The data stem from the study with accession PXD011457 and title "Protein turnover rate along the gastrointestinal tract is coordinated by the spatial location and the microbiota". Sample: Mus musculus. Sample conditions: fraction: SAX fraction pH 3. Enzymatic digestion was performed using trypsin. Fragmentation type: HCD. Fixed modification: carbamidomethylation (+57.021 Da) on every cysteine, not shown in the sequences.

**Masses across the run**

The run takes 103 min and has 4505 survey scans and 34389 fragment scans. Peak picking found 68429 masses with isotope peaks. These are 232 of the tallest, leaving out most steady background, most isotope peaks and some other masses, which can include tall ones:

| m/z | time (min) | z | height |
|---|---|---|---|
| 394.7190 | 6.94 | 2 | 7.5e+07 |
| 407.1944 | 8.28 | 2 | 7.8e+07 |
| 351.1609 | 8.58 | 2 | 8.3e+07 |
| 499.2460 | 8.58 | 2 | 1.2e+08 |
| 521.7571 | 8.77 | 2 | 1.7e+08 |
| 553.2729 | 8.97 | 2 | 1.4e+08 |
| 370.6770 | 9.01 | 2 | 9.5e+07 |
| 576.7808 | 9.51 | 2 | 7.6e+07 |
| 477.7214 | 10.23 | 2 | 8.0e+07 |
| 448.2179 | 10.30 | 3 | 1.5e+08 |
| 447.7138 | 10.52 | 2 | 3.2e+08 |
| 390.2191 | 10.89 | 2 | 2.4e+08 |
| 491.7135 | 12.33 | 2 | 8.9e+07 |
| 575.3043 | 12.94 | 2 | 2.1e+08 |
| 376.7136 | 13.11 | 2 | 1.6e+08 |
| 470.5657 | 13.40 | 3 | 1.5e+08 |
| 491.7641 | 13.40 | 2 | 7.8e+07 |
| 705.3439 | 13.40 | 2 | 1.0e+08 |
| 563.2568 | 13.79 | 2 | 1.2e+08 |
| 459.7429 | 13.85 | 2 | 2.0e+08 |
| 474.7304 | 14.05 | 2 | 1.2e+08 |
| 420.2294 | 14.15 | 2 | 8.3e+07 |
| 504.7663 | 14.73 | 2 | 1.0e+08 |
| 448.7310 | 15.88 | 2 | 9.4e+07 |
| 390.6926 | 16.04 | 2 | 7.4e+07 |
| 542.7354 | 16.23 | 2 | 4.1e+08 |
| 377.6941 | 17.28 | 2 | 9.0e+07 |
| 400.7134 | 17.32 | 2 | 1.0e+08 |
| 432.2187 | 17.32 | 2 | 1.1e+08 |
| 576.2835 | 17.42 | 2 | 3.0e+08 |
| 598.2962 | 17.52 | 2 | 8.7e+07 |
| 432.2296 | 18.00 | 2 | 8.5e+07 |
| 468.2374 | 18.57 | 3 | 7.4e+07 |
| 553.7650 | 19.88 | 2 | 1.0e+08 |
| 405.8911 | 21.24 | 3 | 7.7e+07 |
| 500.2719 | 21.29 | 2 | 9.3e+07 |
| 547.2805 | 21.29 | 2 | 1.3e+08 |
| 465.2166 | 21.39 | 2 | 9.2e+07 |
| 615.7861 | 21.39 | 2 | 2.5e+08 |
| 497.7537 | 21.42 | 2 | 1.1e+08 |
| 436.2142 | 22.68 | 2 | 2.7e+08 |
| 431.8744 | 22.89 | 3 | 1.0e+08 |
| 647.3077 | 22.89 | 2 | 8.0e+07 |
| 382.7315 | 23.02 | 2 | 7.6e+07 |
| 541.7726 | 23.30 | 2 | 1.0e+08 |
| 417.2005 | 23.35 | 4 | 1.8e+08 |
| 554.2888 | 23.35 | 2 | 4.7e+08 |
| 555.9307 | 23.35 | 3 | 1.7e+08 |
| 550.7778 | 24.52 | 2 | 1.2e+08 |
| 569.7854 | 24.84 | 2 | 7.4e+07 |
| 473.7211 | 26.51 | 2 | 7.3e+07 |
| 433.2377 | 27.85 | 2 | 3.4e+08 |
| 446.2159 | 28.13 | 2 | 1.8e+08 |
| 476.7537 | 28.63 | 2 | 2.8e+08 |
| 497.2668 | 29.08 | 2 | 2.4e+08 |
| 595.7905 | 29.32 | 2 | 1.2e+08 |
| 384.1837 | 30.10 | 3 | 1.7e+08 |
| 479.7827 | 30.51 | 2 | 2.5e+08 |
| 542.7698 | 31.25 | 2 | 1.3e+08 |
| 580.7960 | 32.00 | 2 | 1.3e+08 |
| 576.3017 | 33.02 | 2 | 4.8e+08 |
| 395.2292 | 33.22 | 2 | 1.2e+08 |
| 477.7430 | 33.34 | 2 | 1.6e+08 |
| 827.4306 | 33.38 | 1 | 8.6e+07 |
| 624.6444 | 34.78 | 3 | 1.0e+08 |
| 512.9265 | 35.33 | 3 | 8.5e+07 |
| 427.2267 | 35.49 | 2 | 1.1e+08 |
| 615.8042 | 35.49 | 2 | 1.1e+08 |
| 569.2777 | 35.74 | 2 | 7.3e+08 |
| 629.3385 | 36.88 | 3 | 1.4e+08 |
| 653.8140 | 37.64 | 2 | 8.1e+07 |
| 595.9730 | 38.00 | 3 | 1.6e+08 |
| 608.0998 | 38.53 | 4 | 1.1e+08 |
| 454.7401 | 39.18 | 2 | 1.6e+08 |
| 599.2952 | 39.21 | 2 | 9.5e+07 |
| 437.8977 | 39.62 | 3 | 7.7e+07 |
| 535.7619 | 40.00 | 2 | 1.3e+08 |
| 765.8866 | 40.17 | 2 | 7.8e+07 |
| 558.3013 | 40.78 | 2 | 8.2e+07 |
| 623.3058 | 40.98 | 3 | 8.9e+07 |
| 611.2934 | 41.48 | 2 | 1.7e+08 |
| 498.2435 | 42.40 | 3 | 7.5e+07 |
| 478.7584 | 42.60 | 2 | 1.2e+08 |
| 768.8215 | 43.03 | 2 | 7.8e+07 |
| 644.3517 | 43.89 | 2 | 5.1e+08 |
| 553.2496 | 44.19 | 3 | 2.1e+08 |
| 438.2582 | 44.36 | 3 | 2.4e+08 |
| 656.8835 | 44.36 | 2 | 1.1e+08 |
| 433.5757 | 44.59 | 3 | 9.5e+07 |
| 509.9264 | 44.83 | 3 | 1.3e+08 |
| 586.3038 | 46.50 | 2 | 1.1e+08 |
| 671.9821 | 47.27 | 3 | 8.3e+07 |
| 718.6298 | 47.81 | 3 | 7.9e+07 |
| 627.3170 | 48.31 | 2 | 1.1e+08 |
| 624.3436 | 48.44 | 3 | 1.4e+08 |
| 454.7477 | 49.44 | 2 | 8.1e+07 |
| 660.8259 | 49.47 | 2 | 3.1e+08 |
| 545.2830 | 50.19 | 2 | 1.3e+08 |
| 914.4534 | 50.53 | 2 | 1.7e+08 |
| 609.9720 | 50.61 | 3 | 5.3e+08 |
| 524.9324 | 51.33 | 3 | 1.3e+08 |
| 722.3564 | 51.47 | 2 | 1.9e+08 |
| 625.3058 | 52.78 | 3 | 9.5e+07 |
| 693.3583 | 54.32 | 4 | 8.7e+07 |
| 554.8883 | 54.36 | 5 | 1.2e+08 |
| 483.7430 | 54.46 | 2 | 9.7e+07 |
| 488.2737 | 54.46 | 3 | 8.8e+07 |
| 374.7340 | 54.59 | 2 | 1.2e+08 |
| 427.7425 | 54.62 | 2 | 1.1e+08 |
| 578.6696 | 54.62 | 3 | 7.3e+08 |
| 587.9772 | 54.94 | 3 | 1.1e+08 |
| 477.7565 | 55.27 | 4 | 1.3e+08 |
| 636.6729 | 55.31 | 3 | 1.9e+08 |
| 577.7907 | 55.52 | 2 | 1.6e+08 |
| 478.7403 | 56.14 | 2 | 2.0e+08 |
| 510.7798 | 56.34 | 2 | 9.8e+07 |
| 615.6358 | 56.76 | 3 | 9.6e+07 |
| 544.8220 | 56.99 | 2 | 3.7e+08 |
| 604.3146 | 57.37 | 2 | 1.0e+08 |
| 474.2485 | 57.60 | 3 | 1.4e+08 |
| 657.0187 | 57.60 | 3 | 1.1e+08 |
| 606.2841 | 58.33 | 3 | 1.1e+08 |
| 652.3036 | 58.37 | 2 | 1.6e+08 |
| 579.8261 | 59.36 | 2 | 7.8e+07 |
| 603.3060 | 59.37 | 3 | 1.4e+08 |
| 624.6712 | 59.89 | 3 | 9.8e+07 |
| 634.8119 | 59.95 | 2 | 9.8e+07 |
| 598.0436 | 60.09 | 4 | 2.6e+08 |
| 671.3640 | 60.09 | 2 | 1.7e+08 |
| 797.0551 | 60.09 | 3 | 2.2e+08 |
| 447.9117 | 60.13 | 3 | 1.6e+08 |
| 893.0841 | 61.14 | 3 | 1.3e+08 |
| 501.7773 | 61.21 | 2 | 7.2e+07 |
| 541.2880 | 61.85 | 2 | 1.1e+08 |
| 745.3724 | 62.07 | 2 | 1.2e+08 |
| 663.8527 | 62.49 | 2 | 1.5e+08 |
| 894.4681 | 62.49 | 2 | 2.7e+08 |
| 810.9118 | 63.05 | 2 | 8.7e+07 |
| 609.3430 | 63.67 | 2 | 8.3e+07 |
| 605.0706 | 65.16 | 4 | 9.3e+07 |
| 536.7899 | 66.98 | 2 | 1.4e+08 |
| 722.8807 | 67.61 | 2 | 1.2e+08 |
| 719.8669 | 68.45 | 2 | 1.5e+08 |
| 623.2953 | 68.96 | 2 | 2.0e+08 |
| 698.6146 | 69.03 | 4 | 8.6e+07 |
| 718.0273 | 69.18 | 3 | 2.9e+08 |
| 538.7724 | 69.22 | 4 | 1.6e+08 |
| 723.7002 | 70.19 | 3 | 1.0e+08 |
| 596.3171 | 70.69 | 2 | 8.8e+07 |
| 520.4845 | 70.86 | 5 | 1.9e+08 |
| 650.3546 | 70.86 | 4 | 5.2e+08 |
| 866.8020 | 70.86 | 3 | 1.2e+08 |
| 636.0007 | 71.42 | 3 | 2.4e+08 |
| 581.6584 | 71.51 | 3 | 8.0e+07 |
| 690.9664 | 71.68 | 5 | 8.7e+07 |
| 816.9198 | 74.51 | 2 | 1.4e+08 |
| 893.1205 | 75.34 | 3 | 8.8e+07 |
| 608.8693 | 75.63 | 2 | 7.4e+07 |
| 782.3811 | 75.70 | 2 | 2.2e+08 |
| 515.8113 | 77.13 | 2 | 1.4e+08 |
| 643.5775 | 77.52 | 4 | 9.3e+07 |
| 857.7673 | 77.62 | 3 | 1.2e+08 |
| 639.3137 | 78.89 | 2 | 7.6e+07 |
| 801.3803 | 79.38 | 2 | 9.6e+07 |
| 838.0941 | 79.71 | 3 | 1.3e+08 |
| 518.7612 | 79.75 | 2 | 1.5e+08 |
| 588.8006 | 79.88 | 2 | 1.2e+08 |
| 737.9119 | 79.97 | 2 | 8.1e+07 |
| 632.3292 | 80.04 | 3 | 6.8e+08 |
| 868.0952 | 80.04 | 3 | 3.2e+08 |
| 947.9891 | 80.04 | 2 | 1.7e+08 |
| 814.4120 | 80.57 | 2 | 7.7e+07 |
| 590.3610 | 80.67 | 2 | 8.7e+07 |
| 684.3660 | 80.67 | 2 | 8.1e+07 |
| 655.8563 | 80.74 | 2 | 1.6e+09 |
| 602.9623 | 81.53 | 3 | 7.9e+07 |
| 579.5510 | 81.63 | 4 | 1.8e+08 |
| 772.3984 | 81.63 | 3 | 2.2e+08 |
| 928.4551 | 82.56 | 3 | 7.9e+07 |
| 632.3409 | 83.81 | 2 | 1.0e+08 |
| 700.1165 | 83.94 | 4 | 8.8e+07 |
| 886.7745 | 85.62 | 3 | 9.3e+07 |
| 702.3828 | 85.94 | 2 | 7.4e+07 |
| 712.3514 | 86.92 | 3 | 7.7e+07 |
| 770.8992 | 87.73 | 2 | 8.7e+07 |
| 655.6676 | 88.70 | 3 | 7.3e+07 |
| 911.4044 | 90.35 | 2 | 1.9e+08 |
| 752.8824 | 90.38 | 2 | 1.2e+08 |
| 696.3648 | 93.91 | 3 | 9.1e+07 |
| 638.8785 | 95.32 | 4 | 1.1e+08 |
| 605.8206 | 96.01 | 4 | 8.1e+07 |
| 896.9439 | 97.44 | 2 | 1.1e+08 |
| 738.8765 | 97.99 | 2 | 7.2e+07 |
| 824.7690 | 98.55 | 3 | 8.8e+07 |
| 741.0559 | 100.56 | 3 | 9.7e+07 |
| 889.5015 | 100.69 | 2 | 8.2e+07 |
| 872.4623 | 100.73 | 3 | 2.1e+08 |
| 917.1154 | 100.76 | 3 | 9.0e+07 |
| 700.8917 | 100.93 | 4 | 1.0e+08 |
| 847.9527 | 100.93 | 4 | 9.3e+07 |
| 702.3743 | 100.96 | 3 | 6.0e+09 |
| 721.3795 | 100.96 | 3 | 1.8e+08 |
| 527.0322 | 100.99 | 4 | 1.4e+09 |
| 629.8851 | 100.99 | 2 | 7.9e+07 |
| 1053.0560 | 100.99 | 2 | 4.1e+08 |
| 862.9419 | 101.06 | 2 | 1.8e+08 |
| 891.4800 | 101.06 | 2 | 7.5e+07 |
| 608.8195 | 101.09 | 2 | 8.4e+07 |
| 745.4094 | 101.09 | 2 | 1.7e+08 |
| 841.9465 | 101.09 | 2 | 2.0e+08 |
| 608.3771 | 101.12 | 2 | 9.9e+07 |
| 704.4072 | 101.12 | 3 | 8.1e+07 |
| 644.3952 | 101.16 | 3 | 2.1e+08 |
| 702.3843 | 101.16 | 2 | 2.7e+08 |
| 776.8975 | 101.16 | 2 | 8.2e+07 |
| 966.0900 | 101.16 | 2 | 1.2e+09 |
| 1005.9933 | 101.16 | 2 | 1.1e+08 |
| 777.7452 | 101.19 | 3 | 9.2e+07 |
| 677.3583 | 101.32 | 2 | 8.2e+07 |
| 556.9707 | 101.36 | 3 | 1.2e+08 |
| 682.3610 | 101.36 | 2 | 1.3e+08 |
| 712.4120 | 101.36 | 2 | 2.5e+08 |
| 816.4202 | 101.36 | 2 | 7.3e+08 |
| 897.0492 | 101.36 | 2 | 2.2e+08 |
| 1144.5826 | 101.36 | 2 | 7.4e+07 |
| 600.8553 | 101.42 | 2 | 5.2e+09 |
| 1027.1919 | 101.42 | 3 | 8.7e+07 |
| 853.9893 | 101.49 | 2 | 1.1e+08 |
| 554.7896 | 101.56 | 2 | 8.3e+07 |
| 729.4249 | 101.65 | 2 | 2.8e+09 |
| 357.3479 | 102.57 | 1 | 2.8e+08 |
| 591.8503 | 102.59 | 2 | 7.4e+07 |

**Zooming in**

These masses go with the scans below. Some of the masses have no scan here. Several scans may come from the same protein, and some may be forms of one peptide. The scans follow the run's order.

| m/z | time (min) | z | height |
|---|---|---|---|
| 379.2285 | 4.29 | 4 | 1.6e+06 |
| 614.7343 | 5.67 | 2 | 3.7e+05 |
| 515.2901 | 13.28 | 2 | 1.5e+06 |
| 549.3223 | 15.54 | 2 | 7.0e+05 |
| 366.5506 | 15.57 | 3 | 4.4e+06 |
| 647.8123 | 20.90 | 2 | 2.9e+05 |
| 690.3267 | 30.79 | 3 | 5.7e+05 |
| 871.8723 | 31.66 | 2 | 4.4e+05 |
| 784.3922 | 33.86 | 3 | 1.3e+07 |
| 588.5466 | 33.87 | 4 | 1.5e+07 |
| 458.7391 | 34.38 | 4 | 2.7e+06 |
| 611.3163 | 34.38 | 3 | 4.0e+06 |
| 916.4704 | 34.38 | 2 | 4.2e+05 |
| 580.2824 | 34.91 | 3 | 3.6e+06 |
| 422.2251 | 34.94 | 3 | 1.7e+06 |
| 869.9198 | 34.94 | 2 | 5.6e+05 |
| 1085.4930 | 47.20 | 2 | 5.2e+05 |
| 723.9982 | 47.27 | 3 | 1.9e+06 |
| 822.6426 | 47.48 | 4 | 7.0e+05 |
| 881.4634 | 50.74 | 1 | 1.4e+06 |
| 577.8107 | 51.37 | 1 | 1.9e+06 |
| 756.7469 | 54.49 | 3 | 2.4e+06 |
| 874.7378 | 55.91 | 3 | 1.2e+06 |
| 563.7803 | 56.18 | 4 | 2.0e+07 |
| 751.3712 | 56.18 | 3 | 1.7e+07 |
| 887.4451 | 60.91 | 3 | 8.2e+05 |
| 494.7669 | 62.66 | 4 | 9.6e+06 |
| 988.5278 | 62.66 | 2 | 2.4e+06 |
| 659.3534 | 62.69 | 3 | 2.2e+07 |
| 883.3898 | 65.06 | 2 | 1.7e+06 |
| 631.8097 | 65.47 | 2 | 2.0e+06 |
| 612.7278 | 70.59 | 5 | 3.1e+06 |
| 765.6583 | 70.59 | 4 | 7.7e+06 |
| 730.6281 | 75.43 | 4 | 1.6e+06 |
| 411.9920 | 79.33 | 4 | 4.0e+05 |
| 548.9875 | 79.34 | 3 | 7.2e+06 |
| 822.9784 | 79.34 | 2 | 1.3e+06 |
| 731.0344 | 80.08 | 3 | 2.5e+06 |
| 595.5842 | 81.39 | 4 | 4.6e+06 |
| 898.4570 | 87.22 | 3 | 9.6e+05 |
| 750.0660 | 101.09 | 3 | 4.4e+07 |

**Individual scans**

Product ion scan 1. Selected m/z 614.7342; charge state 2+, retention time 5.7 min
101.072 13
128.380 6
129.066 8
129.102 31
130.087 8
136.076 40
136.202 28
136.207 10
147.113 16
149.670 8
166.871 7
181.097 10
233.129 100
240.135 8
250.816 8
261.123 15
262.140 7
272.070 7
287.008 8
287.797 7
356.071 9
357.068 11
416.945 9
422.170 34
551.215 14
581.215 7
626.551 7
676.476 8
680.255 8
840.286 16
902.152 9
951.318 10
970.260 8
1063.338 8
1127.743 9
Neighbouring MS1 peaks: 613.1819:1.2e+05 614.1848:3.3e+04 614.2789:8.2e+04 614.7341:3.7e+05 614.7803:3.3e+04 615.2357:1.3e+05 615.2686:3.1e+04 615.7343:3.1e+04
Candidate peptides:
- PYQCEECDK | almost certain
Source protein: Zinc finger protein 22 (Znf22, Q9ERU3)
Peaks accounted for: imm Q at 101.07 | y1-H2O at 129.10 | y1-NH3 at 130.09 | imm Y at 136.08 | y1 at 147.11 | a2 at 233.13 | b2 at 261.12 | y2 at 262.14 | y3 at 422.17 | y4 at 551.22 | y5 at 680.26 | y6 at 840.29 | y7-NH3 at 951.32

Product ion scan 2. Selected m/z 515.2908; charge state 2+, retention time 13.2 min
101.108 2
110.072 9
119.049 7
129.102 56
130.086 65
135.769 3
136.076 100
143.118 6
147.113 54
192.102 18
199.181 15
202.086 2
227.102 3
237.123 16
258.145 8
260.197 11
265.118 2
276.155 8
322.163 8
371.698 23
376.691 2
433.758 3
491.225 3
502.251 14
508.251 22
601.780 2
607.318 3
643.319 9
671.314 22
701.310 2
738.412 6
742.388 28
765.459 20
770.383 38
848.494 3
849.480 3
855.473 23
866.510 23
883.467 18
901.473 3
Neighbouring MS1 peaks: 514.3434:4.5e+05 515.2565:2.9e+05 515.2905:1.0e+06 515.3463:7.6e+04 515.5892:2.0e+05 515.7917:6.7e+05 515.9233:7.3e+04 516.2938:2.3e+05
Candidate peptides:
- YTSRYVLK | almost certain
Source protein: Lamin-B1 (Lmnb1, P14733)
Peaks accounted for: imm K at 101.11 | y1-H2O at 129.10 | y1-NH3 at 130.09 | imm Y at 136.08 | y1 at 147.11 | a2 at 237.12 | y2 at 260.20 | b2 at 265.12 | b6-H2O^2 at 376.69 | y7^2 at 433.76 | b4-NH3 at 491.23 | b4 at 508.25 | a5 at 643.32 | b5 at 671.31 | a6 at 742.39 | y6 at 765.46 | b6 at 770.38 | y7-H2O at 848.49 | y7-NH3 at 849.48 | a7 at 855.47 | y7 at 866.51 | b7 at 883.47

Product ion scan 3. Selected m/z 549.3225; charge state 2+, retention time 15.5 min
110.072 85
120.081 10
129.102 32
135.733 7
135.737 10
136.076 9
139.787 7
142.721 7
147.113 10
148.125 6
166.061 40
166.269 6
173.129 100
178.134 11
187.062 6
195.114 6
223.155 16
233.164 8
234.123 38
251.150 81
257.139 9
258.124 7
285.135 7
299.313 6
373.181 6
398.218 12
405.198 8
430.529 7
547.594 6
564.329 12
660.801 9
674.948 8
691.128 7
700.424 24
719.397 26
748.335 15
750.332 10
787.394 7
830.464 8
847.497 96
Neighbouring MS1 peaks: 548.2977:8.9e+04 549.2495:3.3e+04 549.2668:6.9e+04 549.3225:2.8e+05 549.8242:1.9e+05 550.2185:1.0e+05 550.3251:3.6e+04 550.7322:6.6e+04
Candidate peptides:
- LHFIFRHK | highly likely
Source protein: Calnexin (Canx, P35564)
Peaks accounted for: imm H at 110.07 | imm F at 120.08 | y1-H2O at 129.10 | y1 at 147.11 | a2 at 223.16 | b2 at 251.15 | internal-HF-CO at 257.14 | internal-HF at 285.14 | b3 at 398.22 | internal-FIFR at 564.33 | y5 at 700.42 | y6-NH3 at 830.46 | y6 at 847.50

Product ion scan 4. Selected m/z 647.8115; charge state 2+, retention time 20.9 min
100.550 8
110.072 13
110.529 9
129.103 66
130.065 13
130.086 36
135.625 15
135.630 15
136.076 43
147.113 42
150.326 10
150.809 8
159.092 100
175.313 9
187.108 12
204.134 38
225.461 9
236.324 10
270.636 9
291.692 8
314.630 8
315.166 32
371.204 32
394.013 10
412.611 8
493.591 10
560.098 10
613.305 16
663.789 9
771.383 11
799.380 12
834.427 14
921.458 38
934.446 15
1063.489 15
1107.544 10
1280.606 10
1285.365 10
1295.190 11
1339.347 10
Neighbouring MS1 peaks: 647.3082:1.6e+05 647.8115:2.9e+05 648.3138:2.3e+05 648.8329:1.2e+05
Candidate peptides:
- RVDQNWYEGK | highly likely
Source protein: Sorbin and SH3 domain-containing protein 2 (Sorbs2, Q3UTJ2)
Peaks accounted for: y1-H2O at 129.10 | y1-NH3 at 130.09 | imm Y at 136.08 | y1 at 147.11 | imm W at 159.09 | y2-NH3 at 187.11 | y2 at 204.13 | y3-H2O at 315.17 | b3 at 371.20 | b5 at 613.31 | a6 at 771.38 | b6 at 799.38

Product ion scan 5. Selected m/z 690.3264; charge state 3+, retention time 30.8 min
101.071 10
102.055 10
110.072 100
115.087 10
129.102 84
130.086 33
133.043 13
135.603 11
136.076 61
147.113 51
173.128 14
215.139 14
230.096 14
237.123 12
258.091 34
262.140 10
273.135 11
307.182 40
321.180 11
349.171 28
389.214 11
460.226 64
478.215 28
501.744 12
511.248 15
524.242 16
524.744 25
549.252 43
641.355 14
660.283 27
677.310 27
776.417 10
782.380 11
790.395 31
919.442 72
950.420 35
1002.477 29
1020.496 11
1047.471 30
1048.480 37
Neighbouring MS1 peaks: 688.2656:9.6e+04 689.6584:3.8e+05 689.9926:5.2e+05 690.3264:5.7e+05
Candidate peptides:
- HYRAIYDTPCIQAESDK at M+2 | almost certain
Source protein: 26S proteasome non-ATPase regulatory subunit 12 (Psmd12, Q9D8W5)
Peaks accounted for: imm Q at 101.07 | imm E at 102.06 | imm H at 110.07 | y1-H2O at 129.10 | y1-NH3 at 130.09 | imm C(cam) at 133.04 | imm Y at 136.08 | y1 at 147.11 | internal-PC-CO at 230.10 | internal-PC at 258.09 | y2 at 262.14 | a2 at 273.14 | b5^2 at 321.18 | y3 at 349.17 | b7^2 at 460.23 | y4 at 478.22 | b8-H2O^2 at 501.74 | y9^2 at 524.24 | y9^2 M+1 at 524.74 | y5 at 549.25 | b5 at 641.36 | y6-NH3 at 660.28 | y6 at 677.31 | y7 at 790.40 | b7 at 919.44 | y8 at 950.42 | b8-H2O at 1002.48 | b8 at 1020.50 | y9 at 1047.47 | y9 M+1 at 1048.48

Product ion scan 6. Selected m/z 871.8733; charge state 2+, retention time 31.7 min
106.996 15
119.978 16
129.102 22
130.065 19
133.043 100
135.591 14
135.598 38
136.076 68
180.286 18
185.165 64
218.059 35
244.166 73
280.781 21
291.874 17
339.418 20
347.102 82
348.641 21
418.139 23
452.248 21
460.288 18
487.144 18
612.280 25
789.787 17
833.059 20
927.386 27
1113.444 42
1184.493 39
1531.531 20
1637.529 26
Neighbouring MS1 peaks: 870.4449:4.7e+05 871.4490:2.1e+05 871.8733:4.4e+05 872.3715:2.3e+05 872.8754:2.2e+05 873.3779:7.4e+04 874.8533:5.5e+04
Candidate peptides:
- VLCGEAGEDAECYAAK | highly likely
Source protein: Importin-8 (Ipo8, Q7TMY7)
Peaks accounted for: y1-H2O at 129.10 | imm C(cam) at 133.04 | imm Y at 136.08 | a2 at 185.17 | internal-CGE at 347.10 | internal-CGEA at 418.14 | y4 at 452.25 | y5 at 612.28 | y8 at 927.39 | y10 at 1113.44 | y11 at 1184.49

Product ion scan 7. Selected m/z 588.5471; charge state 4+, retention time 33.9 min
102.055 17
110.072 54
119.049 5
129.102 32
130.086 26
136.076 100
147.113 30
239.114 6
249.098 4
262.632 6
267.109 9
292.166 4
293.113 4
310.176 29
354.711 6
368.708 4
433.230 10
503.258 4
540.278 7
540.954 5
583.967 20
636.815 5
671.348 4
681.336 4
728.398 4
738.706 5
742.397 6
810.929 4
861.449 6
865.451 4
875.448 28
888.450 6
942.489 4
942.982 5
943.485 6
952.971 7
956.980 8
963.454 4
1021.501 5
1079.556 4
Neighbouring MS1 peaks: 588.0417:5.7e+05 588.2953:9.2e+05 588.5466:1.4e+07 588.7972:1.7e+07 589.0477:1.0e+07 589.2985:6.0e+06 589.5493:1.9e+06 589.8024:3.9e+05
Candidate peptides:
- HETRLVEVDSGRQIEYEYK | almost certain
Source protein: Lamin-B1 (Lmnb1, P14733)
Peaks accounted for: imm E at 102.06 | imm H at 110.07 | y1-H2O at 129.10 | y1-NH3 at 130.09 | imm Y at 136.08 | y1 at 147.11 | a2 at 239.11 | b2-H2O at 249.10 | b4^2 at 262.63 | b2 at 267.11 | y2-H2O at 292.17 | internal-EY at 293.11 | y2 at 310.18 | b6^2 at 368.71 | b7^2 at 433.23 | b13^3 at 503.26 | b9^2 at 540.28 | b14^3 at 540.95 | b15^3 at 583.97 | y10^2 at 636.82 | b17^3 at 681.34 | y18^3 at 738.71 | b14^2 at 810.93 | b7 at 865.45 | b15^2 at 875.45 | b16^2 at 956.98 | b17^2 at 1021.50 | b9 at 1079.56

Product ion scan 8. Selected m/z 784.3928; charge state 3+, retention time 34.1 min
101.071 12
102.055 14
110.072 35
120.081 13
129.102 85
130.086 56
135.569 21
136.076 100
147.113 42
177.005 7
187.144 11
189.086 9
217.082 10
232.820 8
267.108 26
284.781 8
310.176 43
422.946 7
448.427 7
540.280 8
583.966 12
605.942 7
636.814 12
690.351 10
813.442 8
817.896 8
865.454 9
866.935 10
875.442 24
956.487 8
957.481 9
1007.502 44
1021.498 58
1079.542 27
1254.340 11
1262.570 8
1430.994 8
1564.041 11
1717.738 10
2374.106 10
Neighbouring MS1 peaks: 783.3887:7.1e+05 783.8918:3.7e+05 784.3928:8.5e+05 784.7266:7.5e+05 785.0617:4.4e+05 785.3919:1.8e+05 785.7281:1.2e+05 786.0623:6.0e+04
Same neutral mass as scan 7, in a different charge state and at about the same time. Recurring here: that scan's b7, b9, b9^2, b15^2, b17^2, y1, y2 and y10^2.
Candidate peptides:
- HETRLVEVDSGRQIEYEYK | highly likely
Source protein: Lamin-B1 (Lmnb1, P14733)
Peaks accounted for: imm Q at 101.07 | imm E at 102.06 | imm H at 110.07 | y1-H2O at 129.10 | y1-NH3 at 130.09 | imm Y at 136.08 | y1 at 147.11 | b2 at 267.11 | y2 at 310.18 | b9^2 at 540.28 | y10^2 at 636.81 | b12^2 at 690.35 | b7 at 865.45 | b15-NH3^2 at 866.94 | b15^2 at 875.44 | b17^2 at 1021.50 | b9 at 1079.54

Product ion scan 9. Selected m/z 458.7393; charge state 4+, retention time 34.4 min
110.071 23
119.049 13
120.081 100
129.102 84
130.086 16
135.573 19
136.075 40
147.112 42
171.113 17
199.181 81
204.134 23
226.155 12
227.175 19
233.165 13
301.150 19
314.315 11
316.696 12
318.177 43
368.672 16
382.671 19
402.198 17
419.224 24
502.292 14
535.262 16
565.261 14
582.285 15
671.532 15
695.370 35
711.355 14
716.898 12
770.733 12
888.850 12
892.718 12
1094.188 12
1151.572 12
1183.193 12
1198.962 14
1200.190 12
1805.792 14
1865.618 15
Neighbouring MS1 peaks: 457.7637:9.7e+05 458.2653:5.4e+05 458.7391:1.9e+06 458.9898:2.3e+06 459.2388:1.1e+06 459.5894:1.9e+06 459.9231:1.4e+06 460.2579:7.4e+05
Candidate peptides:
- ILGGDPKGDHFLYTNGK | highly likely
Source protein: WD repeat-containing protein 1 (Wdr1, O88342)
Peaks accounted for: imm H at 110.07 | imm F at 120.08 | y1-H2O at 129.10 | y1-NH3 at 130.09 | imm Y at 136.08 | y1 at 147.11 | internal-LG at 171.11 | a2 at 199.18 | y2 at 204.13 | internal-PK at 226.16 | b2 at 227.18 | y3-NH3 at 301.15 | y3 at 318.18 | y4-NH3 at 402.20 | y4 at 419.22 | internal-PKGDH at 535.26 | y5-NH3 at 565.26 | y5 at 582.29 | y6 at 695.37

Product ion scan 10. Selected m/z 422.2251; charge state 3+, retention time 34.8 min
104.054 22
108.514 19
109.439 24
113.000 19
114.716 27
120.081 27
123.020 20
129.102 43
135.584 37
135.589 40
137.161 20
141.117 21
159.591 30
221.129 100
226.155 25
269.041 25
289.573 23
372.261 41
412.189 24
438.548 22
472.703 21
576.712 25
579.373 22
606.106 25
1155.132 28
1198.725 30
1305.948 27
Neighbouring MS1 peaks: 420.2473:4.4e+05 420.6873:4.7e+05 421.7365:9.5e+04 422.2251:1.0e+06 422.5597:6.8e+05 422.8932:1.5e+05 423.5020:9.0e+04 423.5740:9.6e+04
Candidate peptides: unknown

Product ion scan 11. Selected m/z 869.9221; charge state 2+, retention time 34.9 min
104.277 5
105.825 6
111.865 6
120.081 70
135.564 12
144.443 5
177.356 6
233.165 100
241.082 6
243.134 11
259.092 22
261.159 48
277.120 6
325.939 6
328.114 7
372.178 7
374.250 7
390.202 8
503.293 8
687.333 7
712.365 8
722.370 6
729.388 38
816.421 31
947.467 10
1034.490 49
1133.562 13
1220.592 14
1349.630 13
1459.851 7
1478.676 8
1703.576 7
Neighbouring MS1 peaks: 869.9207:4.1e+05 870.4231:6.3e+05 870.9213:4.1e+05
Candidate peptides:
- FLEESVSMSPEERAK | almost certain
Source protein: Ubiquitin carboxyl-terminal hydrolase isozyme L3 (Uchl3, Q9JKB1) (or a close relative)
Peaks accounted for: imm F at 120.08 | a2 at 233.17 | internal-EE-H2O at 241.08 | internal-LE at 243.13 | internal-EE at 259.09 | b2 at 261.16 | internal-LEE at 372.18 | y3 at 374.25 | b3 at 390.20 | y4 at 503.29 | b6-H2O at 687.33 | y6-NH3 at 712.37 | y6 at 729.39 | y7 at 816.42 | y8 at 947.47 | y9 at 1034.49 | y10 at 1133.56 | y11 at 1220.59 | y12 at 1349.63 | y13 at 1478.68

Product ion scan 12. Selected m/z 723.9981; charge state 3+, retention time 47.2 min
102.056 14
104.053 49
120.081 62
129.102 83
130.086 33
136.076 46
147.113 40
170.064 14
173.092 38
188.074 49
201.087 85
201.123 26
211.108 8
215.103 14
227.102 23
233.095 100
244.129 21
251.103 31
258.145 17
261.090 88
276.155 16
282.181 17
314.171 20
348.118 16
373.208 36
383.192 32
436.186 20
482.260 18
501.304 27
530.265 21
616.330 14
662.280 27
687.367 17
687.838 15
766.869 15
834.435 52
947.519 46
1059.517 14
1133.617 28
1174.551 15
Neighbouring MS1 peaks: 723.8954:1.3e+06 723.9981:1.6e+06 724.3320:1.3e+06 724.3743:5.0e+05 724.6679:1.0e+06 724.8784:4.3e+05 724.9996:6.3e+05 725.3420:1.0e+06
Candidate peptides:
- MEVDYSATVDQRLPECEK | almost certain
Source protein: 26S proteasome non-ATPase regulatory subunit 12 (Psmd12, Q9D8W5)
Peaks accounted for: imm E at 102.06 | imm M at 104.05 | y1-H2O at 129.10 | y1-NH3 at 130.09 | imm Y at 136.08 | y1 at 147.11 | a2 at 233.10 | y2-H2O at 258.15 | b2 at 261.09 | y2 at 276.16 | y3 at 436.19 | y8^2 at 530.27 | y5 at 662.28 | y11^2 at 687.84 | y13^2 at 766.87 | y8 at 1059.52 | y9 at 1174.55
Probable co-eluting peptide: AELSVIFADKPEK, charge 2, m/z 723.90; its peaks: b2 at 201.09 | b3 at 314.17 | y3 at 373.21 | y4 at 501.30 | y5 at 616.33 | y6 at 687.37 | y7 at 834.44 | y8 at 947.52 | y10 at 1133.62

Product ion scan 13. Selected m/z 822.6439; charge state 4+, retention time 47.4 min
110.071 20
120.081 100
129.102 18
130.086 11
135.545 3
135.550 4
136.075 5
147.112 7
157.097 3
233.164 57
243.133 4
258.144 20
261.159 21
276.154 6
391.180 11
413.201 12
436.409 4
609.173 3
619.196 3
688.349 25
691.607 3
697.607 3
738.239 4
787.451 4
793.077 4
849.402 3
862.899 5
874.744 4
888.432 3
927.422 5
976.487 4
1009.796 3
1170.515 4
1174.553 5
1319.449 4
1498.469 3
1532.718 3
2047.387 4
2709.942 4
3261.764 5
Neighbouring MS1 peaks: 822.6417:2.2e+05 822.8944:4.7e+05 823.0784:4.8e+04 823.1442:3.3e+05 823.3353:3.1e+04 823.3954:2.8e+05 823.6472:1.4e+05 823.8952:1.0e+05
Candidate peptides:
- FLENYDAIRVTHETSAHEGQTEAPSIDEK | highly likely
Source protein: Ubiquitin carboxyl-terminal hydrolase isozyme L3 (Uchl3, Q9JKB1)
Peaks accounted for: imm H at 110.07 | imm F at 120.08 | y1-H2O at 129.10 | y1-NH3 at 130.09 | imm Y at 136.08 | y1 at 147.11 | a2 at 233.16 | internal-LE at 243.13 | y2-H2O at 258.14 | b2 at 261.16 | y2 at 276.15 | y3 at 391.18 | internal-PSID at 413.20 | y6 at 688.35 | y8 at 888.43 | y27^3 at 1009.80 | y11 at 1174.55

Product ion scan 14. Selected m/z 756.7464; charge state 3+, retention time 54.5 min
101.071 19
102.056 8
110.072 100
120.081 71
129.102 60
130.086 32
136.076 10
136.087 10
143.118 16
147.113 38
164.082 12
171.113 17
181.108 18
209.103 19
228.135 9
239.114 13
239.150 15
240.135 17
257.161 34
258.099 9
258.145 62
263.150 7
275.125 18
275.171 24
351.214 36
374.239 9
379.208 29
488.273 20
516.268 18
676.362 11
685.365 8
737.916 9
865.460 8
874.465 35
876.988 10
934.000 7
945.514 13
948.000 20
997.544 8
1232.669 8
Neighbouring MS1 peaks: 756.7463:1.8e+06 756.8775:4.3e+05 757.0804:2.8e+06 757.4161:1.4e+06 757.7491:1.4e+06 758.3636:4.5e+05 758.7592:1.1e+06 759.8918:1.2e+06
Candidate peptides:
- AVAHHTTAAFIRVVGSEFVQK | highly likely
Source protein: 26S proteasome regulatory subunit 6B (Psmc4, P54775)
Peaks accounted for: imm Q at 101.07 | imm E at 102.06 | imm H at 110.07 | imm F at 120.08 | y1-H2O at 129.10 | y1-NH3 at 130.09 | a2 at 143.12 | y1 at 147.11 | b2 at 171.11 | internal-AH-CO at 181.11 | internal-AH at 209.10 | internal-VQ at 228.14 | internal-HT at 239.11 | y2-H2O at 257.16 | y2-NH3 at 258.15 | internal-HH at 275.13 | y2 at 275.17 | a4 at 351.21 | y3 at 374.24 | b4 at 379.21 | a5 at 488.27 | b5 at 516.27 | y18^3 at 676.36 | b14^2 at 737.92 | b17-H2O^2 at 865.46 | b17^2 at 874.47 | y16^2 at 876.99 | y17^2 at 945.51 | b18^2 at 948.00

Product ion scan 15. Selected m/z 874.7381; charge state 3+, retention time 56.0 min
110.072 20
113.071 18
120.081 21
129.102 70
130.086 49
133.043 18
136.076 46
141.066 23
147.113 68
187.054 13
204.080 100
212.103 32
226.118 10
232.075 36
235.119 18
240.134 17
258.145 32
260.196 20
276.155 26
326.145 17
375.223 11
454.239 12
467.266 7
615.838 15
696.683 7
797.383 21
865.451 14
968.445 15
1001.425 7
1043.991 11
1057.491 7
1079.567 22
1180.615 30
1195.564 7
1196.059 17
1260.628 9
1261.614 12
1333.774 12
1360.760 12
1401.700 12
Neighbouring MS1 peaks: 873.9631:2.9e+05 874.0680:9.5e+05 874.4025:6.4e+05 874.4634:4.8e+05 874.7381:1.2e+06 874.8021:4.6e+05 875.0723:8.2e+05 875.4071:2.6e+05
Candidate peptides:
- CAPNNKEEYNGYTGAFRCLVEK at M+2 | highly likely
Source protein: Serotransferrin (Tf, Q921I1)
Peaks accounted for: imm F at 120.08 | y1-H2O at 129.10 | y1-NH3 at 130.09 | a1 at 133.04 | imm Y at 136.08 | y1 at 147.11 | a2 at 204.08 | internal-PN at 212.10 | b2 at 232.08 | y2-H2O at 258.15 | y2 at 276.16 | internal-PNN at 326.15 | y3 at 375.22 | internal-PNNK at 454.24 | y16^2 at 968.45 | y9 at 1079.57 | y10 at 1180.62

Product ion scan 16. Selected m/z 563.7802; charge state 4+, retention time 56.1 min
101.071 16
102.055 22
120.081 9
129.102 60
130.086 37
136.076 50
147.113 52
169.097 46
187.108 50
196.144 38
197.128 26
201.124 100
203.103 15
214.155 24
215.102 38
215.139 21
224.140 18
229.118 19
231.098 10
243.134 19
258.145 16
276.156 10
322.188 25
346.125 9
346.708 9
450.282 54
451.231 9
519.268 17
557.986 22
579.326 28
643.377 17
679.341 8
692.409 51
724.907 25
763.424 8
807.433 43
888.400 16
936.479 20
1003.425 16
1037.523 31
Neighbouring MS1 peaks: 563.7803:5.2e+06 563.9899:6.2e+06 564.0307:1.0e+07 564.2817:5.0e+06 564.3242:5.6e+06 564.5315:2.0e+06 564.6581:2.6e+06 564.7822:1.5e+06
Candidate peptides:
- VDLENRCQSLTEDLEFRK | highly likely
Source protein: Lamin-B1 (Lmnb1, P14733)
Peaks accounted for: imm Q at 101.07 | imm E at 102.06 | imm F at 120.08 | y1-H2O at 129.10 | y1-NH3 at 130.09 | y1 at 147.11 | a2 at 187.11 | b2 at 215.10 | internal-TED at 346.13 | y5^2 at 346.71 | y3 at 450.28 | y8^2 at 519.27 | y4 at 579.33 | y5 at 692.41 | y6 at 807.43 | y7 at 936.48 | y8 at 1037.52

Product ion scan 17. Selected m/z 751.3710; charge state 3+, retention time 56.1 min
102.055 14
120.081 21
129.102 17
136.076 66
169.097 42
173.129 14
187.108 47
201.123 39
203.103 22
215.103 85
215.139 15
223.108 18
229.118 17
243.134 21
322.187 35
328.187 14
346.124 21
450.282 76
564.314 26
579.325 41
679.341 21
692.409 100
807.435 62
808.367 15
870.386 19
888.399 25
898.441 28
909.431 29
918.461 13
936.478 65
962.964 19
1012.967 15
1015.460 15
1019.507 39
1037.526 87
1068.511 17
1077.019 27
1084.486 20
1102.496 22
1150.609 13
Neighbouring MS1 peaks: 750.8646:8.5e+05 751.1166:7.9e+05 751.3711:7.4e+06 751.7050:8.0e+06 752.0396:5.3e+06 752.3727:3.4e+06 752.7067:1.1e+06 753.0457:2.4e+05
The same neutral mass as scan 16, in a different charge state and at about the same time. Recurring here: scan 16's b2, y3, y4, y5, y6, y7 and y8.
Candidate peptides:
- VDLENRCQSLTEDLEFRK | almost certain
Source protein: Lamin-B1 (Lmnb1, P14733)
Peaks accounted for: imm E at 102.06 | imm F at 120.08 | y1-H2O at 129.10 | internal-SL-CO at 173.13 | a2 at 187.11 | internal-SL at 201.12 | b2 at 215.10 | internal-LT at 215.14 | internal-DL at 229.12 | internal-LE at 243.13 | b3 at 328.19 | internal-TED at 346.12 | y3 at 450.28 | y4 at 579.33 | y5 at 692.41 | y6 at 807.44 | y14^2 at 898.44 | y7-H2O at 918.46 | y7 at 936.48 | y15^2 at 962.96 | b8 at 1015.46 | y16^2 at 1019.51 | y8 at 1037.53 | y17-NH3^2 at 1068.51 | y17^2 at 1077.02 | b9-H2O at 1084.49 | b9 at 1102.50 | y9 at 1150.61

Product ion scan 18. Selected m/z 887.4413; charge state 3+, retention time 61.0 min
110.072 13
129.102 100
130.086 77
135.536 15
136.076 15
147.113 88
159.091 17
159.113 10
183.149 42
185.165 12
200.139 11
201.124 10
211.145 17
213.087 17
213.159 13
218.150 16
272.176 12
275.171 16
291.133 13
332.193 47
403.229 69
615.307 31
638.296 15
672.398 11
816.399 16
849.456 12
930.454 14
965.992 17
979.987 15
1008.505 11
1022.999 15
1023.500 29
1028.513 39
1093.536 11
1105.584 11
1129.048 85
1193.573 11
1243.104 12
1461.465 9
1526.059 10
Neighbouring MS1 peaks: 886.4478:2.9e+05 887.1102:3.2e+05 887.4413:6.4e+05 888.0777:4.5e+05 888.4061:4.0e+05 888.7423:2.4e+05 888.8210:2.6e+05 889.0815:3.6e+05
Candidate peptides:
- WIRENISEWRNCTIVSPDAGGAK at M+1 | highly likely
Source protein: Ribose-phosphate pyrophosphokinase 1 (Prps1, Q9D7G0)
Peaks accounted for: y1-H2O at 129.10 | y1-NH3 at 130.09 | y1 at 147.11 | imm W at 159.09 | internal-IV-CO at 185.17 | y2-H2O at 200.14 | y2-NH3 at 201.12 | internal-PD at 213.09 | internal-IV at 213.16 | y2 at 218.15 | a2 at 272.18 | y3 at 275.17 | y4 at 332.19 | y5 at 403.23 | y7 at 615.31 | y15^2 at 816.40 | b16^2 at 1023.00 | b16^2 M+1 at 1023.50 | b8 at 1028.51 | b18^2 at 1129.05

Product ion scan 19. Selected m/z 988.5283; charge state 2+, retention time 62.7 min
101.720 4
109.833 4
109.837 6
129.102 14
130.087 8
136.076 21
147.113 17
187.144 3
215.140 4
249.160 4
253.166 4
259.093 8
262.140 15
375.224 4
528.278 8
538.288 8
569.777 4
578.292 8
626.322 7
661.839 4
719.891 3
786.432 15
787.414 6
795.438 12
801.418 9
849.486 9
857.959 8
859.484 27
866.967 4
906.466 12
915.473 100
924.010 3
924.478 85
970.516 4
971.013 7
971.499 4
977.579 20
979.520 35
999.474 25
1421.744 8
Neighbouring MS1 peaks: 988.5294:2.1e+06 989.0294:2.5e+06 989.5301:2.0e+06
Candidate peptides:
- EELRELNDRLAVYIDK | almost certain
Source protein: Lamin-B1 (Lmnb1, P14733)
Peaks accounted for: y1-H2O at 129.10 | y1-NH3 at 130.09 | imm Y at 136.08 | y1 at 147.11 | b2 at 259.09 | y2 at 262.14 | y3 at 375.22 | b4 at 528.28 | y4 at 538.29 | b9-NH3^2 at 569.78 | b9^2 at 578.29 | b10-NH3^2 at 626.32 | b11-NH3^2 at 661.84 | b12^2 at 719.89 | b13^2 at 801.42 | b14^2 at 857.96 | y14^2 at 859.48 | b15-H2O^2 at 906.47 | b15^2 at 915.47 | y15^2 at 924.01 | y8 at 977.58 | precursor-H2O^2 at 979.52 | b8 at 999.47 | b12-NH3 at 1421.74

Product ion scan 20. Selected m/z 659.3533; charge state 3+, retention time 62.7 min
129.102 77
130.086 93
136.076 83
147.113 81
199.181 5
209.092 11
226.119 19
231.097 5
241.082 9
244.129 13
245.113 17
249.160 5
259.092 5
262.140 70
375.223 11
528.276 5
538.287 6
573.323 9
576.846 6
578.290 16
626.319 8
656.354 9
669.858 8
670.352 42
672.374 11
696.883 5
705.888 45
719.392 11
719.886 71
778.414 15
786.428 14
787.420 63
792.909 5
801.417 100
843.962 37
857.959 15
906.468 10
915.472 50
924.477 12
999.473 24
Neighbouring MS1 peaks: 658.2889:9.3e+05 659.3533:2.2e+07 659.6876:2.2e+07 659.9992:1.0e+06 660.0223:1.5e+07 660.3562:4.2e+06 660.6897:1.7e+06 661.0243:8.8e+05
Same neutral mass as scan 19, in a different charge state and at about the same time. Recurring here: that scan's b12^2, b13^2, b14^2, b15^2, y1, y2, y3 and y4.
Candidate peptides:
- EELRELNDRLAVYIDK | almost certain
Source protein: Lamin-B1 (Lmnb1, P14733)
Peaks accounted for: y1-H2O at 129.10 | y1-NH3 at 130.09 | imm Y at 136.08 | y1 at 147.11 | a2 at 231.10 | b2-H2O at 241.08 | y2-H2O at 244.13 | y2-NH3 at 245.11 | b2 at 259.09 | y2 at 262.14 | y3 at 375.22 | b4 at 528.28 | y4 at 538.29 | y14^3 at 573.32 | b9^2 at 578.29 | b10-NH3^2 at 626.32 | b11^2 at 670.35 | b12^2 at 719.89 | b13-NH3^2 at 792.91 | b13^2 at 801.42 | b14^2 at 857.96 | b15-H2O^2 at 906.47 | b15^2 at 915.47 | b8 at 999.47

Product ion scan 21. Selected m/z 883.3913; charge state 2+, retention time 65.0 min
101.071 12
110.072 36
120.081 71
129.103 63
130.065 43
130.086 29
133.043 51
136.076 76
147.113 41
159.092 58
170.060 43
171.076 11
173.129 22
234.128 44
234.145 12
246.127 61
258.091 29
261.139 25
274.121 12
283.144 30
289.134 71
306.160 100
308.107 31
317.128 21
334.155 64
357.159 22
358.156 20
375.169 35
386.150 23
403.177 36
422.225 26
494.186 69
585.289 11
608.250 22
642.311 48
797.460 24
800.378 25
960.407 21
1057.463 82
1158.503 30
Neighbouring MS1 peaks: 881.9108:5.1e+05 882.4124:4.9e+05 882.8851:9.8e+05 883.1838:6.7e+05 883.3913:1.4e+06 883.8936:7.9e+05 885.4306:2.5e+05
Candidate peptides:
- WFCITPCSAGYSTSK at M+1 | almost certain
Source protein: Mucin 17, cell surface associated (Muc17, E9PWP7)
Peaks accounted for: imm F at 120.08 | y1-H2O at 129.10 | y1-NH3 at 130.09 | imm C(cam) at 133.04 | imm Y at 136.08 | y1 at 147.11 | imm W at 159.09 | y2 at 234.15 | internal-CI-CO at 246.13 | internal-PC at 258.09 | internal-CI at 274.12 | a2 at 306.16 | internal-FC at 308.11 | b2 at 334.16 | internal-CIT-H2O at 357.16 | internal-CIT at 375.17 | y4 at 422.23 | b3 at 494.19 | y5 at 585.29 | y6 at 642.31 | y8 at 800.38 | y9 at 960.41 | y10 at 1057.46 | y11 at 1158.50

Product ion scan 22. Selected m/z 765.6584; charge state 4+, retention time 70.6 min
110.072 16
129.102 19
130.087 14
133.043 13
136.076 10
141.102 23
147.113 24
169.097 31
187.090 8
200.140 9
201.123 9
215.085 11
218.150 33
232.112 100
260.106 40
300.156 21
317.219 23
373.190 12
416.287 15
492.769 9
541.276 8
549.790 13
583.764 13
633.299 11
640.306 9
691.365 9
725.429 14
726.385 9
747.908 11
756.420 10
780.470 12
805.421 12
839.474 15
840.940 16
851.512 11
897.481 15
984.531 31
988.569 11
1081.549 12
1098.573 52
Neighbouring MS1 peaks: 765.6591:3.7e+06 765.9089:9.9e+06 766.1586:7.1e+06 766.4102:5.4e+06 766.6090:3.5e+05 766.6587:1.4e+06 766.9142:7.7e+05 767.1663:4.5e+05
Candidate peptides:
- CVILRNIDNPAIADIYTEHAHQVVVAK | almost certain
Source protein: WD repeat-containing protein 1 (Wdr1, O88342)
Peaks accounted for: imm H at 110.07 | y1-H2O at 129.10 | y1-NH3 at 130.09 | a1 at 133.04 | imm Y at 136.08 | internal-PA-CO at 141.10 | y1 at 147.11 | internal-PA at 169.10 | y2-H2O at 200.14 | y2-NH3 at 201.12 | y2 at 218.15 | a2 at 232.11 | b2 at 260.11 | internal-IAD at 300.16 | y3 at 317.22 | b3 at 373.19 | y4 at 416.29 | b8^2 at 492.77 | b9-NH3^2 at 541.28 | b9^2 at 549.79 | y12^2 at 691.37 | y13^2 at 747.91 | b6 at 756.42 | y7 at 780.47 | y14^2 at 805.42 | y15^2 at 840.94 | y8 at 851.51 | y16^2 at 897.48 | b8 at 984.53 | y9 at 988.57 | b9-NH3 at 1081.55 | b9 at 1098.57

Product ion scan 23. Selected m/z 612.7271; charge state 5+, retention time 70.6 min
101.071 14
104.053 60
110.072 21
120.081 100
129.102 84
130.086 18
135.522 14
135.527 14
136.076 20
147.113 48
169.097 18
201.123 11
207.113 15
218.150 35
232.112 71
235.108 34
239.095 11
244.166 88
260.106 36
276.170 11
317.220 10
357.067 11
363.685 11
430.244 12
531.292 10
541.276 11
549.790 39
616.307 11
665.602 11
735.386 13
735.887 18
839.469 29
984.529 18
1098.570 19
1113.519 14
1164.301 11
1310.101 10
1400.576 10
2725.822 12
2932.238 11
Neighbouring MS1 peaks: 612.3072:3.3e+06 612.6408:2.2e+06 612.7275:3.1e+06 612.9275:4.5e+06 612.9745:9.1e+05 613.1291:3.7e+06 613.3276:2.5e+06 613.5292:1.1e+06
Same neutral mass as scan 22, in a different charge state and at about the same time. Recurring here: scan 22's b2, b8, b9, b9^2, y1, y2 and y3.
Candidate peptides:
- CVILRNIDNPAIADIYTEHAHQVVVAK | about even
Source protein: WD repeat-containing protein 1 (Wdr1, O88342), if the peptide is right
Peaks accounted for: imm Q at 101.07 | imm H at 110.07 | y1-H2O at 129.10 | y1-NH3 at 130.09 | imm Y at 136.08 | y1 at 147.11 | y2-NH3 at 201.12 | y2 at 218.15 | a2 at 232.11 | b2 at 260.11 | y3 at 317.22 | b9-NH3^2 at 541.28 | b9^2 at 549.79 | b8 at 984.53 | b9 at 1098.57

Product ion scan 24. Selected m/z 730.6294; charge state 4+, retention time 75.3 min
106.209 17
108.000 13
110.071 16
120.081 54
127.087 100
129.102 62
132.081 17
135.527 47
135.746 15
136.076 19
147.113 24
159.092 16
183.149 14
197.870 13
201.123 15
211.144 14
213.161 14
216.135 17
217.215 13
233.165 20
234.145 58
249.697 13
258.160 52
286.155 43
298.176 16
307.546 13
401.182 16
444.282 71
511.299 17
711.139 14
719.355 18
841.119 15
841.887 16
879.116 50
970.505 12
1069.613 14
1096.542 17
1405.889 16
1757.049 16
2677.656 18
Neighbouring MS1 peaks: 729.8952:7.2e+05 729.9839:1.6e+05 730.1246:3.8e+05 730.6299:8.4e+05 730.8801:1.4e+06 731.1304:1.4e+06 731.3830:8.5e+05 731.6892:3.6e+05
Candidate peptides:
- VWDVIGRSLVIDEGEDDLGRGGHPLSK | highly likely
Source protein: Copper chaperone for superoxide dismutase (Ccs, Q9WU84)
Peaks accounted for: imm H at 110.07 | y1-H2O at 129.10 | y1 at 147.11 | imm W at 159.09 | y2-H2O at 216.14 | y2 at 234.15 | a2 at 258.16 | b2 at 286.16 | internal-PLS at 298.18 | b3 at 401.18 | y4 at 444.28 | y10^2 at 511.30 | y14^2 at 719.36

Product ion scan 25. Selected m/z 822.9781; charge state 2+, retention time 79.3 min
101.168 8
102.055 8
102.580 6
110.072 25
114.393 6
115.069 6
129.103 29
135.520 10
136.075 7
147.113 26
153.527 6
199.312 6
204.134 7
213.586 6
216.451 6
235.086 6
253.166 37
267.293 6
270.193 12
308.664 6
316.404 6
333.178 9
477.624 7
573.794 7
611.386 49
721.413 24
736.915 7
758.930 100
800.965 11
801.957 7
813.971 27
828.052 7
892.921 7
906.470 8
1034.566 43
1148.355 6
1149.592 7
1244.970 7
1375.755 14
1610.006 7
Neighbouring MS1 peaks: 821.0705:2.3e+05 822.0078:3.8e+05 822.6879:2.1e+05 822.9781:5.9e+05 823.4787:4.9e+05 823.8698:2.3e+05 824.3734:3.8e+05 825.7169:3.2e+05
Candidate peptides:
- LRLIDTLRMVTEGK | highly likely
Source protein: 26S proteasome non-ATPase regulatory subunit 12 (Psmd12, Q9D8W5)
Peaks accounted for: imm E at 102.06 | y1-H2O at 129.10 | y1 at 147.11 | y2 at 204.13 | b2-NH3 at 253.17 | b2 at 270.19 | y3 at 333.18 | b5 at 611.39 | b12^2 at 721.41 | precursor-H2O^2 at 813.97 | y9 at 1034.57 | y10 at 1149.59 | y12 at 1375.76

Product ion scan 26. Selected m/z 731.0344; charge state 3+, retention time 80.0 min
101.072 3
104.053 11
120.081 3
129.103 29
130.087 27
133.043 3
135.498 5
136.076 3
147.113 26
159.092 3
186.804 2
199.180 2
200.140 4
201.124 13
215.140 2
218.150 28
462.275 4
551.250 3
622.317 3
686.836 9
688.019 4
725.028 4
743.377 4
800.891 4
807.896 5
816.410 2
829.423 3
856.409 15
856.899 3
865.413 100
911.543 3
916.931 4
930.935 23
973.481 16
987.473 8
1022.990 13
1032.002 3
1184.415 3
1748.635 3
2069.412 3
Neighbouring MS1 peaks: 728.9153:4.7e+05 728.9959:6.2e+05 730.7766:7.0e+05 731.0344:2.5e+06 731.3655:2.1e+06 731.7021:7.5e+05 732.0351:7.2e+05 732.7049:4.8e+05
Candidate peptides:
- ESRACLERIQELEDMLAK | highly likely
Source protein: Lamin-B1 (Lmnb1, P14733)
Peaks accounted for: imm Q at 101.07 | imm M at 104.05 | y1-H2O at 129.10 | y1-NH3 at 130.09 | imm C(cam) at 133.04 | y1 at 147.11 | y2-H2O at 200.14 | y2-NH3 at 201.12 | y2 at 218.15 | y4 at 462.28 | b10^2 at 622.32 | b11^2 at 686.84 | y17^3 at 688.02 | precursor-H2O^3 at 725.03 | b12^2 at 743.38 | b13^2 at 807.90 | b14-H2O^2 at 856.41 | b14-NH3^2 at 856.90 | b14^2 at 865.41 | b15^2 at 930.94 | b16^2 at 987.47 | b17^2 at 1022.99

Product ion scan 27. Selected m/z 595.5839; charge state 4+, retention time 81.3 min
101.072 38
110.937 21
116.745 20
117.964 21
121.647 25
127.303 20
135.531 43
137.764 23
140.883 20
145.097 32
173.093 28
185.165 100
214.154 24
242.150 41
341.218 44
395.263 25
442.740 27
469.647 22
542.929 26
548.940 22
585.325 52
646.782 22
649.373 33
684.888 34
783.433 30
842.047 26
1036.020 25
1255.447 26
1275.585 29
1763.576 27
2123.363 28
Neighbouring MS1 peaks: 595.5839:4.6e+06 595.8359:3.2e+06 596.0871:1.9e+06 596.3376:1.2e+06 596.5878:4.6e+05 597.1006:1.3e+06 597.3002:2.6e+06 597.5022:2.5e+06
Candidate peptides:
- VLQLINDNTATALSYGVFRRK | about even
Source protein: Hypoxia up-regulated protein 1 (Hyou1, Q9JKR6), if the peptide is right
Peaks accounted for: imm Q at 101.07 | a2 at 185.17 | b3 at 341.22 | y11^2 at 649.37 | y12^2 at 684.89 | y14-H2O^2 at 783.43

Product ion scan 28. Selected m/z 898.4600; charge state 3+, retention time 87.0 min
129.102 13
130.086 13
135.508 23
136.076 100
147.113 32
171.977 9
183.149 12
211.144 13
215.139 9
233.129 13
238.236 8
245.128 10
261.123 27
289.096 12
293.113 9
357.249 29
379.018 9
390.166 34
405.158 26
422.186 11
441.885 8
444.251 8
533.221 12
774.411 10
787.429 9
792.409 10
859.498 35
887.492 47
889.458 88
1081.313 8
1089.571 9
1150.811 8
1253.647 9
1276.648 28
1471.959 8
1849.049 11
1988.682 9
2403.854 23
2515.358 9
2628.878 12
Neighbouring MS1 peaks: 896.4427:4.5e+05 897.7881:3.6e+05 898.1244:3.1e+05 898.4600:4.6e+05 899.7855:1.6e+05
Candidate peptides:
- LTSSRTQLPYEYYSLPFCQPIK at M+2 | highly likely
Source protein: Transmembrane 9 superfamily member 4 (Tm9sf4, Q8BH24)
Peaks accounted for: y1-H2O at 129.10 | y1-NH3 at 130.09 | imm Y at 136.08 | y1 at 147.11 | internal-LP-CO at 183.15 | internal-LP at 211.14 | b2 at 215.14 | internal-PY-CO at 233.13 | internal-PF at 245.13 | internal-PY at 261.12 | internal-CQ at 289.10 | internal-YE at 293.11 | y3 at 357.25 | internal-PYE at 390.17 | internal-PFC at 405.16 | b8^2 at 444.25 | internal-PFCQ at 533.22 | b7 at 774.41 | y6 at 792.41 | a8 at 859.50 | b8 at 887.49 | y7 at 889.46 | y9 at 1089.57 | b11 at 1276.65

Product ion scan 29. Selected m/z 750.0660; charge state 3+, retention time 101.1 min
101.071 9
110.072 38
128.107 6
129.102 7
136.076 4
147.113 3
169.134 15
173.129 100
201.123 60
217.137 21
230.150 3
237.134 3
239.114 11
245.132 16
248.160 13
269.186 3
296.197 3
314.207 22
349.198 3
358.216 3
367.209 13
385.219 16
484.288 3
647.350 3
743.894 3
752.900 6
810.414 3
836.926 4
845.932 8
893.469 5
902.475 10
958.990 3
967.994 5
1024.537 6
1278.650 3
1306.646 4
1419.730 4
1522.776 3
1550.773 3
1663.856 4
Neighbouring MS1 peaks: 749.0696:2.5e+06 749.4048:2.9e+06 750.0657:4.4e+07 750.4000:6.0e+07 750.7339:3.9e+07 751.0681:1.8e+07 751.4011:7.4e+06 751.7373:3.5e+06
Candidate peptides:
- TVLMLADQMISRIEYVHTK | almost certain
Source protein: Casein kinase I isoform alpha (Csnk1a1, Q8BK63)
Peaks accounted for: imm Q at 101.07 | imm H at 110.07 | y1-H2O at 129.10 | imm Y at 136.08 | y1 at 147.11 | a2 at 173.13 | b2 at 201.12 | internal-LM-CO at 217.14 | y2-H2O at 230.15 | internal-VH at 237.13 | internal-HT at 239.11 | internal-LM at 245.13 | y2 at 248.16 | b3-H2O at 296.20 | b3 at 314.21 | internal-LML at 358.22 | y3-H2O at 367.21 | y3 at 385.22 | y4 at 484.29 | y5 at 647.35 | y12-H2O^2 at 743.89 | y12^2 at 752.90 | y13^2 at 810.41 | y14-H2O^2 at 836.93 | y14^2 at 845.93 | y15-H2O^2 at 893.47 | y15^2 at 902.48 | y16-H2O^2 at 958.99 | y16^2 at 967.99 | y17^2 at 1024.54

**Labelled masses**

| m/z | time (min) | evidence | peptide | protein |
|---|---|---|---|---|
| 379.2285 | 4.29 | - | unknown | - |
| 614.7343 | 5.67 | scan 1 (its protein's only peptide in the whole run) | PYQCEECDK | Znf22 (rests on one peptide) |
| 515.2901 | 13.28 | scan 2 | YTSRYVLK | Lmnb1 |
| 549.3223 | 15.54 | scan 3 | LHFIFRHK | Canx |
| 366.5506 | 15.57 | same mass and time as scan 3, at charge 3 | LHFIFRHK | Canx |
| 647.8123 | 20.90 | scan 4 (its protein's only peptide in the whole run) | RVDQNWYEGK | Sorbs2 (rests on one peptide) |
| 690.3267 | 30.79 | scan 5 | HYRAIYDTPCIQAESDK at M+2 | Psmd12 |
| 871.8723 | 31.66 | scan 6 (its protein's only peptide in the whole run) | VLCGEAGEDAECYAAK | Ipo8 (rests on one peptide) |
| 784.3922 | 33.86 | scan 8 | HETRLVEVDSGRQIEYEYK | Lmnb1 |
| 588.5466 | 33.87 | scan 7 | HETRLVEVDSGRQIEYEYK | Lmnb1 |
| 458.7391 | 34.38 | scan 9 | ILGGDPKGDHFLYTNGK | Wdr1 |
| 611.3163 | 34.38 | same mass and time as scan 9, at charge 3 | ILGGDPKGDHFLYTNGK | Wdr1 |
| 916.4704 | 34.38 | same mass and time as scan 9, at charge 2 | ILGGDPKGDHFLYTNGK | Wdr1 |
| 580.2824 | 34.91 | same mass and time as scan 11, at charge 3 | FLEESVSMSPEERAK | Uchl3 (or a close relative) |
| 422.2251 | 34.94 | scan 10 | unknown | - |
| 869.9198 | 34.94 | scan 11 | FLEESVSMSPEERAK | Uchl3 (or a close relative) |
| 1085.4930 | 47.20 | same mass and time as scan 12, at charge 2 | MEVDYSATVDQRLPECEK | Psmd12 |
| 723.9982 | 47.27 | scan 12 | MEVDYSATVDQRLPECEK | Psmd12 |
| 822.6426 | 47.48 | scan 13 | FLENYDAIRVTHETSAHEGQTEAPSIDEK | Uchl3 |
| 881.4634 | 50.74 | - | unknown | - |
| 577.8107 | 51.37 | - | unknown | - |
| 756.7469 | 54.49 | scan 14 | AVAHHTTAAFIRVVGSEFVQK | Psmc4 |
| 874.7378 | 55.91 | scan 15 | CAPNNKEEYNGYTGAFRCLVEK at M+2 | Tf |
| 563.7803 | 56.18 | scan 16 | VDLENRCQSLTEDLEFRK | Lmnb1 |
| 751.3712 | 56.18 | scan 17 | VDLENRCQSLTEDLEFRK | Lmnb1 |
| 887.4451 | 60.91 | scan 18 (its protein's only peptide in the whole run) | WIRENISEWRNCTIVSPDAGGAK at M+1 | Prps1 (rests on one peptide) |
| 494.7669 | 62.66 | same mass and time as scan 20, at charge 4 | EELRELNDRLAVYIDK | Lmnb1 |
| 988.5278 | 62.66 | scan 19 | EELRELNDRLAVYIDK | Lmnb1 |
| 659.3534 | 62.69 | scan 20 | EELRELNDRLAVYIDK | Lmnb1 |
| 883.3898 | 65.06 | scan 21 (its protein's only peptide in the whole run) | WFCITPCSAGYSTSK at M+1 | Muc17 (rests on one peptide) |
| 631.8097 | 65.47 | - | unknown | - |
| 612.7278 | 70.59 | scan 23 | CVILRNIDNPAIADIYTEHAHQVVVAK (uncertain) | Wdr1, if the peptide is right |
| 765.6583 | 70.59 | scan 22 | CVILRNIDNPAIADIYTEHAHQVVVAK | Wdr1 |
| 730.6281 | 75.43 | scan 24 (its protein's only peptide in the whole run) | VWDVIGRSLVIDEGEDDLGRGGHPLSK | Ccs (rests on one peptide) |
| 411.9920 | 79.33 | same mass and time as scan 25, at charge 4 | LRLIDTLRMVTEGK | Psmd12 |
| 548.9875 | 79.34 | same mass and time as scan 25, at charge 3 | LRLIDTLRMVTEGK | Psmd12 |
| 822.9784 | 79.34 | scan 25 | LRLIDTLRMVTEGK | Psmd12 |
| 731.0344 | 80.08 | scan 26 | ESRACLERIQELEDMLAK | Lmnb1 |
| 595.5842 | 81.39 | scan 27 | VLQLINDNTATALSYGVFRRK (uncertain) | Hyou1, if the peptide is right |
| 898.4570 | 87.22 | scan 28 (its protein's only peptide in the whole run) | LTSSRTQLPYEYYSLPFCQPIK at M+2 | Tm9sf4 (rests on one peptide) |
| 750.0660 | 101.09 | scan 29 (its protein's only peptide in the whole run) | TVLMLADQMISRIEYVHTK | Csnk1a1 (rests on one peptide) |

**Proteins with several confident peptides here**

- Scans 2, 7, 8, 16, 17, 19, 20 and 26: 5 peptides of Lamin-B1 (Lmnb1, P14733). These scans cover residues 35-50, 193-210, 224-242, 314-331 and 485-492 of its 588 residues.
- Scans 5, 12 and 25: 3 peptides of 26S proteasome non-ATPase regulatory subunit 12 (Psmd12, Q9D8W5). These scans cover residues 16-33, 122-135 and 246-262 of its 456 residues.
- Scans 9 and 22: 2 peptides of WD repeat-containing protein 1 (Wdr1, O88342). These scans cover residues 22-65 of its 606 residues. Scan 23 may belong here too.
- Scans 11 and 13: 2 peptides of Ubiquitin carboxyl-terminal hydrolase isozyme L3 (Uchl3, Q9JKB1). These scans cover residues 122-165 of its 230 residues. 1 of the peptides could also come from a close relative.